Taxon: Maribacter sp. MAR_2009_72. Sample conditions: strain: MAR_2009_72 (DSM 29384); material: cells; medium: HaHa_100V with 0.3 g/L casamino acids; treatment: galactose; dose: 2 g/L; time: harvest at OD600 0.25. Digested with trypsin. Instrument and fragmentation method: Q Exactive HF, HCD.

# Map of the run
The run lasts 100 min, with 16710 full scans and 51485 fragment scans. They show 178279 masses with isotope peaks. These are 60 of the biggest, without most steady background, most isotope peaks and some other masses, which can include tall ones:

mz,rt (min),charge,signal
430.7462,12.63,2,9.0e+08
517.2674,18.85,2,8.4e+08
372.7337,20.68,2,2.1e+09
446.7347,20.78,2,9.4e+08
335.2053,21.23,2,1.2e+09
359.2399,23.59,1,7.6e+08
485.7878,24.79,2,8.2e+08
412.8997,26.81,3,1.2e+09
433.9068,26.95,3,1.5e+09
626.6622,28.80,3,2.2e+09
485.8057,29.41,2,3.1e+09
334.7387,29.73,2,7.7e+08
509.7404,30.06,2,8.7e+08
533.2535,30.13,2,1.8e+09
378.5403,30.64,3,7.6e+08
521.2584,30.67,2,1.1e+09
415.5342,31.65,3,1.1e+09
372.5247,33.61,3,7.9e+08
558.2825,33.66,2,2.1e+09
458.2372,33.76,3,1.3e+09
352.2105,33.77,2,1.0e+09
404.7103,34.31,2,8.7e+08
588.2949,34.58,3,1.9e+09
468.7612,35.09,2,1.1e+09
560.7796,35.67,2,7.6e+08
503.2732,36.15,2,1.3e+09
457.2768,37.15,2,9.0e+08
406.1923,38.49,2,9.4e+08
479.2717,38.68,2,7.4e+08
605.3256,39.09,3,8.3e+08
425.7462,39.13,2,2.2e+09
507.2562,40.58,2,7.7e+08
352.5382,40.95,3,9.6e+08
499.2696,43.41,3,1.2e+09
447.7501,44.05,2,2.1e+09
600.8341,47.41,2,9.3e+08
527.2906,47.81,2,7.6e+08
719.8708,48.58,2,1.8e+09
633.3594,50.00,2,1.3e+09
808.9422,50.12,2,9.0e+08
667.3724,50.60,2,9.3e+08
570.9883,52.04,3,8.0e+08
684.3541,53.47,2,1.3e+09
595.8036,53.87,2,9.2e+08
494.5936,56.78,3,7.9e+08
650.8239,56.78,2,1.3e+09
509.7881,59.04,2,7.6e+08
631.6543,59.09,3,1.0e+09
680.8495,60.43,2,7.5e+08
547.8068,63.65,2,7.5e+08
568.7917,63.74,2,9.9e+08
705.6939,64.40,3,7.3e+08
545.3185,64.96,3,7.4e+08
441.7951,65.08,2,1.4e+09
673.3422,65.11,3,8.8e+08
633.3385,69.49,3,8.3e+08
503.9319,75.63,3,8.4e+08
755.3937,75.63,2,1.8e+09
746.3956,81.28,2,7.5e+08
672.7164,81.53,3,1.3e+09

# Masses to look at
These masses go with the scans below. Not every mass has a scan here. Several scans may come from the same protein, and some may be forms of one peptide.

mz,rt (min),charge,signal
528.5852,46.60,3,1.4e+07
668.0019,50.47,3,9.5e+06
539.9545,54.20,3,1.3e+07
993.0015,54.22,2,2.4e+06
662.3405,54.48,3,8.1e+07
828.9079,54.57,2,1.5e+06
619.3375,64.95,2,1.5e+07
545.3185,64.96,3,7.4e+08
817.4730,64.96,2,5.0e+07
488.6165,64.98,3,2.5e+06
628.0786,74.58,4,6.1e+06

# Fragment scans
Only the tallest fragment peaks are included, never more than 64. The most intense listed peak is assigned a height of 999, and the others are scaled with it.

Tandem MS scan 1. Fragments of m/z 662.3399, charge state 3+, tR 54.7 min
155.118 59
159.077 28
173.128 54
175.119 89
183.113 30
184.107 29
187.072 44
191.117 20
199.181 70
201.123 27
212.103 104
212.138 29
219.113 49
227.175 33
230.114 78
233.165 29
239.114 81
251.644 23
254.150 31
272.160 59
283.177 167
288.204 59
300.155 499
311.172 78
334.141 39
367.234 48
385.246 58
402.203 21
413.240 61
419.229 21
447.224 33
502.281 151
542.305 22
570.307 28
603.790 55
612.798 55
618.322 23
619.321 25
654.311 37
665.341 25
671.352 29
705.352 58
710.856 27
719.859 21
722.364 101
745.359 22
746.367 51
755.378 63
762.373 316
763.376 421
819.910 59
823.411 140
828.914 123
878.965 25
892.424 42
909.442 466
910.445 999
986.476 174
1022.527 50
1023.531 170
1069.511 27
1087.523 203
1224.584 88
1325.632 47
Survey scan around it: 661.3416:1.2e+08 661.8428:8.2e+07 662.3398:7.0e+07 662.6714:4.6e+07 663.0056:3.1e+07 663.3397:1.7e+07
Best candidate: AGTVFALTHTYTGYPMVR (99%)
Assignments:
y9	1087.523
y8	986.476
y4	502.281
y7	823.411
y14 2+	828.914
b3-H2O	212.103
y6	722.364
y1	175.119
y10	1224.584
b3	230.114
b4-H2O	311.172
y13 2+	755.378
y14-H2O 2+	819.910
y10 2+	612.798
y10-H2O 2+	603.790
y11	1325.632
y11-H2O 2+	654.311
y9-H2O	1069.511
y12-H2O 2+	710.856
y5	665.341
y4 2+	251.644
y12 2+	719.859
int TVFA	419.229
Probably mixed in: ADLIFGSNSELR, charge 2, m/z 661.34; its peaks: b2 187.072, y2 288.204, b3 300.155, b4 413.240, y5 618.322, y6 705.352, y7 762.373, y8 909.442, y9 1022.527

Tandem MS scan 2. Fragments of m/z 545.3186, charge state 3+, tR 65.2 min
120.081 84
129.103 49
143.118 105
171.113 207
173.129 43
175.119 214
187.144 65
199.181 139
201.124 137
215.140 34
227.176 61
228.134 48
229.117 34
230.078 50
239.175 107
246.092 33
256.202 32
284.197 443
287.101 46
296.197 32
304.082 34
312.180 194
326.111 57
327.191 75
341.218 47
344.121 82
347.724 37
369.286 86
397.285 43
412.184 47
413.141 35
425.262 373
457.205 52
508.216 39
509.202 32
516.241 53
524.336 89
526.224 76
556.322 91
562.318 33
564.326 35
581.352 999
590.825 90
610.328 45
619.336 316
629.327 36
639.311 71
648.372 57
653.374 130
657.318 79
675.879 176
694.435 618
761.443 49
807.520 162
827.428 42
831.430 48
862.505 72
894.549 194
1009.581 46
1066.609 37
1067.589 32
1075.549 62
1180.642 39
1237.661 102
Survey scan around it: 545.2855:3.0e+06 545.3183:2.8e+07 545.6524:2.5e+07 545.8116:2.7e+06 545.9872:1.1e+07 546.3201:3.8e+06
Best candidate: LGILGGGGDSLIGVLHR (99%)
Assignments:
y5	581.352
y6	694.435
b3	284.197
y3	425.262
y13 2+	619.336
y1	175.119
b2	171.113
y2	312.180
y8	894.549
y14 2+	675.879
y7	807.520
int IL-CO	199.181
int SL	201.124
a2	143.118
y13	1237.661
y12 2+	590.825
y4	524.336
a4	369.286
int IL	227.176
int GGD	230.078
int LGG	228.134
int GILG	341.218
int GGGD	287.101
y9	1009.581
y13-H2O 2+	610.328
int SL-CO	173.129
b4	397.285
b10	827.428
y12	1180.642
y10	1066.609
y6 2+	347.724
y5-NH3	564.326
y11 2+	562.318
a3	256.202

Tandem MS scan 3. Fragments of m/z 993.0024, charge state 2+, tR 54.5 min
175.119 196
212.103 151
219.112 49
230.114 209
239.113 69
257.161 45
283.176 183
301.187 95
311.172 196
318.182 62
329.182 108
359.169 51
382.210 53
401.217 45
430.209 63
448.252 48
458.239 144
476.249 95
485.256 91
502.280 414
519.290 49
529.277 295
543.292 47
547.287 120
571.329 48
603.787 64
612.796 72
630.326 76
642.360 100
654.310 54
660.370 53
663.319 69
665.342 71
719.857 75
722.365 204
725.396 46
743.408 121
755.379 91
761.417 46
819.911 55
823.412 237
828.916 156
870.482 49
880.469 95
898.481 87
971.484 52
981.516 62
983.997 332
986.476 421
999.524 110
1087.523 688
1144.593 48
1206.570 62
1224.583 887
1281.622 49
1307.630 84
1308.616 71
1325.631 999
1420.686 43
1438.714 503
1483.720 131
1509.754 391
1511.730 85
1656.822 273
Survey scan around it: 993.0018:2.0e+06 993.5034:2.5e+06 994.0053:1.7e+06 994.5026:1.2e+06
The same neutral mass as scan 1, in a different charge state and at about the same time. Recurring here: scan 1's y8, y9, y10, y10 2+, y11, y12 2+, y13 2+ and y14 2+.
Best candidate: AGTVFALTHTYTGYPMVR (99%)
Assignments:
y11	1325.631
y10	1224.583
y9	1087.523
y12	1438.714
y8	986.476
y4	502.280
y13	1509.754
parent-H2O 2+	983.997
b6-H2O	529.277
y14	1656.822
y7	823.412
b3	230.114
y6	722.365
y1	175.119
b4-H2O	311.172
y14 2+	828.916
b3-H2O	212.103
b5-H2O	458.239
b14	1483.720
b8-H2O	743.408
b6	547.287
b10	999.524
b4	329.182
b7-H2O	642.360
b5	476.249
a4	301.187
b9-H2O	880.469
y4-NH3	485.256
y13 2+	755.379
b9	898.481
y11-H2O	1307.630
y12 2+	719.857
y10 2+	612.796
y5	665.342
y11 2+	663.319
int TH	239.113
y10-H2O 2+	603.787
b10-H2O	981.516
y10-H2O	1206.570
int VFA	318.182
y14-H2O 2+	819.911
y11-H2O 2+	654.310
b7	660.370
int FA	219.112
a9	870.482
a6	519.290
a5	448.252
b8	761.417
y2-NH3	257.161

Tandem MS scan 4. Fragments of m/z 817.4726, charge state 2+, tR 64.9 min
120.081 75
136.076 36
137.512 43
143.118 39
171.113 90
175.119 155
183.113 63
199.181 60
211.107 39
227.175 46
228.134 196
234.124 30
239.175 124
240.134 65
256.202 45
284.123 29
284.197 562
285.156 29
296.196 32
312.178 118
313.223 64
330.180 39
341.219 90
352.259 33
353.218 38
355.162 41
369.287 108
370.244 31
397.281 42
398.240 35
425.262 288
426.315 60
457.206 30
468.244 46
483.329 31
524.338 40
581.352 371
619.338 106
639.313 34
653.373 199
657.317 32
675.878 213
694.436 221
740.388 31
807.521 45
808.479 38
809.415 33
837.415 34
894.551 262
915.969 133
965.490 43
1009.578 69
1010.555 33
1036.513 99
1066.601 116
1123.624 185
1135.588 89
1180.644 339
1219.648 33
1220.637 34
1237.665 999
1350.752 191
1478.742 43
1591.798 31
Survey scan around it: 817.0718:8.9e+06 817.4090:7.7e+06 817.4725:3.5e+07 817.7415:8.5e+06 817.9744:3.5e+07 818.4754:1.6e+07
Same neutral mass as scan 2, at another charge and at about the same time. Shared peaks include scan 2's y7, y8, y9, y10, y12, y13, y13 2+ and y14 2+.
Best candidate: LGILGGGGDSLIGVLHR (99%)
Assignments:
y13	1237.665
b3	284.197
y5	581.352
y12	1180.644
y3	425.262
y8	894.551
y6	694.436
y14 2+	675.878
int LGG	228.134
y14	1350.752
y11	1123.624
y1	175.119
y2	312.178
y10	1066.601
a4	369.287
y13 2+	619.338
int GILG	341.219
b2	171.113
y9	1009.578
int IL-CO	199.181
int IL	227.175
y7	807.521
a3	256.202
b4	397.281
a2	143.118
y13-NH3	1220.637
b10-H2O	809.415
y13-H2O	1219.648
b9	740.388
int LGGG	285.156

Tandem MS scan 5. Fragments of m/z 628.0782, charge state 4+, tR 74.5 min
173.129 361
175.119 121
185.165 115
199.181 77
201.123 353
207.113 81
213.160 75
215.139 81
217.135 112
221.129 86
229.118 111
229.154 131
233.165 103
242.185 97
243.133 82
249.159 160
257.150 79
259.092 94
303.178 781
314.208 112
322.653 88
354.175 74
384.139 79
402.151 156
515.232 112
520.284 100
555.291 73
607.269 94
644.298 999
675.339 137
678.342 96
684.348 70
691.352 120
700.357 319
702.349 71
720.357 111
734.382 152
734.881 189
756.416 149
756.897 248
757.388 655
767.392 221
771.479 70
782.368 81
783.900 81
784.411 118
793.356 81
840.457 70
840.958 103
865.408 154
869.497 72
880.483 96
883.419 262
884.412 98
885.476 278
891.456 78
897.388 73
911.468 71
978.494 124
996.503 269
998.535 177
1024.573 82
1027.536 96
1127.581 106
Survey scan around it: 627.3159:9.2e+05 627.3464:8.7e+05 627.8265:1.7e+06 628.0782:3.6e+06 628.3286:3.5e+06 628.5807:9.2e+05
Best candidate: IYKDFDTLIEE[Methyl]ELKLPEDER (10%); alternatively IYKDFDTLIE[Methyl]EELKLPEDER (10%); alternatively IYKDFDTLIEEELKLPE[Methyl]DER (5%); alternatively IYKDFDTLIEEELKLPEDE[Methyl]R (5%)
Assignments under the best match:
y12 2+	757.388
b8	996.503
b7	883.419
a2	249.159
int EE[Methyl]E	402.151
b7-H2O	865.408
b8-H2O	978.494
y1	175.119
b11 2+	691.352
int IEE[Methyl]E	515.232
b4	520.284
b6	782.368
int EE[Methyl]E-H2O	384.139
b9 2+	555.291
y17 3+	702.349

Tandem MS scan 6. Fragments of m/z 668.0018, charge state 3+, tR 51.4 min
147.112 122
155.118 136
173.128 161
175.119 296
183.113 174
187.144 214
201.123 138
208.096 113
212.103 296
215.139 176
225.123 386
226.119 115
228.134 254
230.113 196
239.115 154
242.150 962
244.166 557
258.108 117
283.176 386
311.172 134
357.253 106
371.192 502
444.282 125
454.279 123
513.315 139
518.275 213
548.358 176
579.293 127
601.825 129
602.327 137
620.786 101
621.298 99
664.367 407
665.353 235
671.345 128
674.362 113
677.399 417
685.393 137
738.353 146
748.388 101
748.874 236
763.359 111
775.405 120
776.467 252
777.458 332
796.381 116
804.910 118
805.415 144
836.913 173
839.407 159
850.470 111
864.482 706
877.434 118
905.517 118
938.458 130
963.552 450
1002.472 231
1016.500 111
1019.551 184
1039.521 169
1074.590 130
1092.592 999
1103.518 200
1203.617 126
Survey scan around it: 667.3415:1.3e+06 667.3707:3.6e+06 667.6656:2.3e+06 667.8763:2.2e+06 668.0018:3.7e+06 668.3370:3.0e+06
Best candidate: AGTVFALTHTYTGYPM[Oxidation]VR via the M+1 peak (99%)
Assignments:
y1	175.119
b3-H2O	212.103
y8	1002.472
y4	518.275
y9	1103.518
b3	230.113
y14 2+	836.913
y9-CH4SO	1039.521
y7	839.407
y6	738.353
y14-CH4SO 2+ isotope	805.415
b4-H2O	311.172
y4-CH4SO	454.279
y7-CH4SO	775.405
y15-H2O 2+	877.434
y14-CH4SO 2+	804.910
y6-CH4SO	674.362
y10 2+	620.786

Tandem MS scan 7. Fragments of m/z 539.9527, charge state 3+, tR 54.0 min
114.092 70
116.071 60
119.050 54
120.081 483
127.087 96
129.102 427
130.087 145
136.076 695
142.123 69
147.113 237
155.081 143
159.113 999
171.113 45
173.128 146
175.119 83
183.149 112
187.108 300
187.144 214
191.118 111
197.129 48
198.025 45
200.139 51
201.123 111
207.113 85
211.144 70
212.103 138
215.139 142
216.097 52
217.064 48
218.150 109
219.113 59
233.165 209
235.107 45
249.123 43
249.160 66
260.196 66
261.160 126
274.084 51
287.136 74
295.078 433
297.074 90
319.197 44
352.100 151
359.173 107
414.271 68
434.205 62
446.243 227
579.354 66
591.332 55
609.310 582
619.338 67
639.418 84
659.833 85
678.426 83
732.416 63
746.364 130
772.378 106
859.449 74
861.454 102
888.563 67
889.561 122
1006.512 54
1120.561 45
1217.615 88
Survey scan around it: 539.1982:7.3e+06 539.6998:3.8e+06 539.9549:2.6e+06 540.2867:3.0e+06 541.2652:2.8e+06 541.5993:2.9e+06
Best candidate: SVLTPNFLHYPMAK (99%)
Assignments:
a2	159.113
Imm-Y	136.076
y5	609.310
Imm-F	120.081
y1-H2O	129.102
b2	187.108
y1	147.113
y4	446.243
int LT-CO	187.144
int FL-CO	233.165
y1-NH3	130.087
int LT	215.139
int PN	212.103
y6	746.364
int FL	261.160
y2-NH3	201.123
y2	218.150
int PNF	359.173
int PNFLHY	772.378
y10	1217.615
y11 2+	659.833
y7	859.449
y8	1006.512
y2-H2O	200.139
int LT-H2O	197.129
y9	1120.561

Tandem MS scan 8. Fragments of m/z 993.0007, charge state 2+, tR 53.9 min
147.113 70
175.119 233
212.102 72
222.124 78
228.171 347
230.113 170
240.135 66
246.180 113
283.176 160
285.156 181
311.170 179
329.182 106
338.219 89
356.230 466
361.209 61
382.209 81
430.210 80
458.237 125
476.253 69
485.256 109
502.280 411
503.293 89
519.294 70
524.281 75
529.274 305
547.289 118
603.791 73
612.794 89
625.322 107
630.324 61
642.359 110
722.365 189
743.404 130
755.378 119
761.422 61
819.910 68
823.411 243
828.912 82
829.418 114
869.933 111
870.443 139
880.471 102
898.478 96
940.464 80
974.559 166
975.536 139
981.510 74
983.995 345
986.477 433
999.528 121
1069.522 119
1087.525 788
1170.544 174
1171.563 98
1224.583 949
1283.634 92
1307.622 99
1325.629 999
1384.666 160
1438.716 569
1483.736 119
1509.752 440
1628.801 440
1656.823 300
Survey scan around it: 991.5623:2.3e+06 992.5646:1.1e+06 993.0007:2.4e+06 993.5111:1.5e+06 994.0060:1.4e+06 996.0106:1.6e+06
Same precursor as scan 3. The peaks in common include that scan's y10, y10 2+, y11, y12, y13, y13 2+, y14 and y14 2+.
Best candidate: AGTVFALTHTYTGYPMVR (99%)
Assignments:
y11	1325.629
y10	1224.583
y9	1087.525
y12	1438.716
y13	1509.752
y8	986.477
y4	502.280
parent-H2O 2+	983.995
b6-H2O	529.274
y14	1656.823
y7	823.411
y1	175.119
y6	722.365
b4-H2O	311.170
b3	230.113
y15-NH3 2+ isotope	870.443
b8-H2O	743.404
b5-H2O	458.237
b10	999.528
y13 2+	755.378
b14	1483.736
y9-H2O	1069.522
b6	547.289
y14 2+ isotope	829.418
y15-NH3 2+	869.933
b7-H2O	642.359
y4-NH3	485.256
b4	329.182
b9-H2O	880.471
y11-H2O	1307.622
b9	898.478
y10 2+	612.794
y14 2+	828.912
b10-H2O	981.510
y10-H2O 2+	603.791
b3-H2O	212.102
a6	519.294
b5	476.253
y14-H2O 2+	819.910
b8	761.422
Probably mixed in: VKQPFTLTESLDTYDVK, charge 2, m/z 992.52; its peaks: y1 147.113, b2 228.171, y2 246.180, b3 356.230, y3 361.209, y5 625.322, y8 940.464, y11 1283.634, y14 1628.801

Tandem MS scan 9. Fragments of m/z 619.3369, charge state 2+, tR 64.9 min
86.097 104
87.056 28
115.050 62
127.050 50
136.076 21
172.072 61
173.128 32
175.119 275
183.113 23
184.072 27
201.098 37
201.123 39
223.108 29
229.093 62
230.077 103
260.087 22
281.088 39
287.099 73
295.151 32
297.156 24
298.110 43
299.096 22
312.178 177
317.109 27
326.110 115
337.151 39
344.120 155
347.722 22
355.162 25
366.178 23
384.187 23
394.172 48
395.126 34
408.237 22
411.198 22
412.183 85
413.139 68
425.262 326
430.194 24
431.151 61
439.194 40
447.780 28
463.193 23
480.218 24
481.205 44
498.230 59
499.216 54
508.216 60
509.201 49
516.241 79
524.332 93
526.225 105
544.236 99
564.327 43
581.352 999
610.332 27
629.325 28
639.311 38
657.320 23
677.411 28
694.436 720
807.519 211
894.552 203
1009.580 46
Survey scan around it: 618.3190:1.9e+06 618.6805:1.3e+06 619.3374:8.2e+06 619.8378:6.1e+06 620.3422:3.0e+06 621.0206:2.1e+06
Compared with scan 4, the neutral mass is about 396.27 Da lighter. The two peak together, so the shorter may have broken off the longer in the ion source. The peaks in common include that scan's y1, y2, y3, y5, y6, y7, y8 and y9. Shifted by that mass: that scan's b9 to 344.120 (b5 here).
Best candidate: GGGGDSLIGVLHR (99%)
Assignments:
y5	581.352
y6	694.436
y3	425.262
y1	175.119
y7	807.519
y8	894.552
y2	312.178
b5	344.120
b5-H2O	326.110
b7-H2O	526.225
Imm-L/I	86.097
int GGD	230.077
b7	544.236
y4	524.332
a7	516.241
int GGGD	287.099
b6-H2O	413.139
b4	229.093
b2	115.050
b3	172.072
b6	431.151
y9	1009.580
y5-NH3	564.327
int SL	201.123
b8-H2O	639.311
a4	201.098
y2-NH3	295.151
int SL-CO	173.128
y6-NH3	677.411
a2	87.056
y8 2+	447.780
a8	629.325
parent-H2O 2+	610.332
int GGDS	317.109
b8	657.320
int SL-H2O	183.113
y3-NH3	408.237
y6 2+	347.722
int GDS	260.087

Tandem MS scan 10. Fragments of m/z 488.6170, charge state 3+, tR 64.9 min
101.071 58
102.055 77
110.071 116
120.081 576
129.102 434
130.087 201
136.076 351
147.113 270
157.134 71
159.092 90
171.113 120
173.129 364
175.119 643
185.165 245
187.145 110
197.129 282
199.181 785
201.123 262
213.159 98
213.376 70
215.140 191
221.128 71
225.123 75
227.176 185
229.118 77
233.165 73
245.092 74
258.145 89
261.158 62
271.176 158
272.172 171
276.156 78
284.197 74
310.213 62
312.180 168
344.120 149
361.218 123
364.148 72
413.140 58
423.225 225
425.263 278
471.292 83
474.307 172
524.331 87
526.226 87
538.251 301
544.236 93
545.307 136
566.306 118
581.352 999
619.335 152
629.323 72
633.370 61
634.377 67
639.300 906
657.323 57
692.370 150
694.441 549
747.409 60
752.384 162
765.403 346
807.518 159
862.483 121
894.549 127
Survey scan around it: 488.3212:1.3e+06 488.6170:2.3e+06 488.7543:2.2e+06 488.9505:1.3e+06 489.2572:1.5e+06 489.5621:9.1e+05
Compared with scan 4, the neutral mass is about 170.10 Da lighter. The two peak together, so the shorter may have broken off the longer in the ion source. Shared peaks include scan 4's y1, y2, y3, y5, y6, y7, y8 and y13 2+. Shifted by that mass: that scan's b4 to 227.176 (b2 here).
Best candidate: ILGGGGDSLIGVLHR (99%)
Assignments:
y5	581.352
a2	199.181
y1	175.119
y6	694.441
int SL-CO	173.129
y3	425.263
int SL	201.123
int VL-CO	185.165
b2	227.176
y2	312.180
b9-H2O	752.384
y7	807.518
y13 2+	619.335
y8	894.549
int LG	171.113
Imm-H	110.071
int VL	213.159
y4	524.331
b3	284.197
a8	629.323
b8	657.323

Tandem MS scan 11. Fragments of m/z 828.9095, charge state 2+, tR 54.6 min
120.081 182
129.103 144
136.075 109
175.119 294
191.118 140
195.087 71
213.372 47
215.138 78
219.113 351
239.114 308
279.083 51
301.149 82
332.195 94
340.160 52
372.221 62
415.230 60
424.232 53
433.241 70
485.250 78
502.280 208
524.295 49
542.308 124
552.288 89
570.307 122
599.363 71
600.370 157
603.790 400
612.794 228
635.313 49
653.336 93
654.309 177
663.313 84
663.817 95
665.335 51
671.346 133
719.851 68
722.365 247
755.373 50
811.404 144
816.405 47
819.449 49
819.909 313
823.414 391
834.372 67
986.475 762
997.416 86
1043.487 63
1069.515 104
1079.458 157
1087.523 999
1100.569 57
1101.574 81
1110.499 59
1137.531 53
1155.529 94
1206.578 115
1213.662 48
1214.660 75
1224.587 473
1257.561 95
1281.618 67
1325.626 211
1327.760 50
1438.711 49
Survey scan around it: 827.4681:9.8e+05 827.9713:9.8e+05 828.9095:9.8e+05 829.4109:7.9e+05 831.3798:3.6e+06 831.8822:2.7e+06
Compared with scan 8, the neutral mass is about 328.18 Da lighter. Recurring here: that scan's y7, y8, y9, y10, y10 2+, y11, y12 and y13 2+. Shifted by that mass: that scan's b6 to 219.113 (b2 here), b8 to 433.241 (b4 here), b9 to 570.307 (b5 here), b10 to 671.346 (b6 here), b14 to 1155.529 (b10 here).
Best candidate: FALTHTYTGYPMVR (99%)
Assignments:
y9	1087.523
y8	986.475
y10	1224.587
y10-H2O 2+	603.790
y7	823.414
b2	219.113
parent-H2O 2+	819.909
int TH	239.114
y1	175.119
y6	722.365
y10 2+	612.794
y11	1325.626
y4	502.280
Imm-F	120.081
y11-H2O 2+	654.309
a2	191.118
b6	671.346
a5	542.308
b5	570.307
y10-H2O	1206.578
Imm-Y	136.075
y9-H2O	1069.515
y11 2+ isotope	663.817
b3	332.195
b10	1155.529
b6-H2O	653.336
b5-H2O	552.288
y11 2+	663.313
y4-NH3	485.250
int LT	215.138
b4	433.241
y12 2+	719.851
b4-H2O	415.230
b10-H2O	1137.531
int THT	340.160
y5	665.335
y13 2+	755.373
y12	1438.711
b7-H2O	816.405

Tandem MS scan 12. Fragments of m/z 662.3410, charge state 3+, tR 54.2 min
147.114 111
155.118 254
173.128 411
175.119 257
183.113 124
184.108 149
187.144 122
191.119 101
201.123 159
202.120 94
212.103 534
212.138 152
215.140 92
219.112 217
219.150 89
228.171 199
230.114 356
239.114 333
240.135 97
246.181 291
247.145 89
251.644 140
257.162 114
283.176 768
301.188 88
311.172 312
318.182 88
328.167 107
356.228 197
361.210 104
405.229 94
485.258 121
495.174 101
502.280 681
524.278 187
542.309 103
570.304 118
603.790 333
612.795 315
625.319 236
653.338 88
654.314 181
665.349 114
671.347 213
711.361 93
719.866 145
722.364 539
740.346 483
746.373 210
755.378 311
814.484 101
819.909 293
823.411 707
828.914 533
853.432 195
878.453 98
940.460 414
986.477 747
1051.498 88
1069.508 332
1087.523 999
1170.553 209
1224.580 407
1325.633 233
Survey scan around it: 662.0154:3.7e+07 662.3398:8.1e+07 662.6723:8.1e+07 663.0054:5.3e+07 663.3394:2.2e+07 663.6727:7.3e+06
The same precursor as scan 1. The peaks in common include scan 1's y8, y9, y10, y10 2+, y11, y12 2+, y13 2+ and y14 2+.
Best candidate: AGTVFALTHTYTGYPMVR (90%)
Assignments:
y9	1087.523
y8	986.477
y7	823.411
y4	502.280
y6	722.364
b3-H2O	212.103
y14 2+	828.914
int TV-CO	173.128
y10	1224.580
b3	230.114
int TH	239.114
y10-H2O 2+	603.790
y9-H2O	1069.508
y10 2+	612.795
b4-H2O	311.172
y13 2+	755.378
y14-H2O 2+	819.909
y1	175.119
y11	1325.633
int FA	219.112
y13-H2O 2+	746.373
y11-H2O 2+	654.314
int TV	201.123
y12 2+	719.866
y4 2+	251.644
int TV-H2O	183.113
int LT-CO	187.144
y4-NH3	485.258
y5	665.349
y2-NH3	257.162
int PMV	328.167
int FA-CO	191.119
y15 2+	878.453
y3	405.229
a3	202.120
int LT	215.140
int VF-CO	219.150
int VF	247.145
int VFA	318.182

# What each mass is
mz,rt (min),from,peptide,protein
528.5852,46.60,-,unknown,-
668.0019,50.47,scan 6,AGTVFALTHTYTGYPM[Oxidation]VR via the M+1 peak,Predicted dehydrogenase (A0A1H4LME5)
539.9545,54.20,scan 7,SVLTPNFLHYPMAK,Predicted dehydrogenase (A0A1H4LME5)
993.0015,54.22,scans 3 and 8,AGTVFALTHTYTGYPMVR,Predicted dehydrogenase (A0A1H4LME5)
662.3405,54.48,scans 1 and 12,AGTVFALTHTYTGYPMVR,Predicted dehydrogenase (A0A1H4LME5)
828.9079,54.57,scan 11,FALTHTYTGYPMVR,Predicted dehydrogenase (A0A1H4LME5)
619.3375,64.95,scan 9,GGGGDSLIGVLHR,Predicted dehydrogenase (A0A1H4LME5)
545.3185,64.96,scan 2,LGILGGGGDSLIGVLHR,Predicted dehydrogenase (A0A1H4LME5)
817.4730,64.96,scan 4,LGILGGGGDSLIGVLHR,Predicted dehydrogenase (A0A1H4LME5)
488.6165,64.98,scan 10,ILGGGGDSLIGVLHR,Predicted dehydrogenase (A0A1H4LME5)
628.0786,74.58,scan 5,IYKDFDTLIEE[Methyl]ELKLPEDER (only a guess),"Predicted dehydrogenase (A0A1H4LME5), if the peptide is right"

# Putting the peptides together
- Scans 1, 2, 3, 4, 6, 7, 8, 9, 10, 11 and 12: 6 peptides of Predicted dehydrogenase (SAMN05192540_1347, A0A1H4LME5, Maribacter dokdonensis). These scans cover residues 7-23, 84-97 and 129-146 of its 379 residues. Scan 5 may belong here too.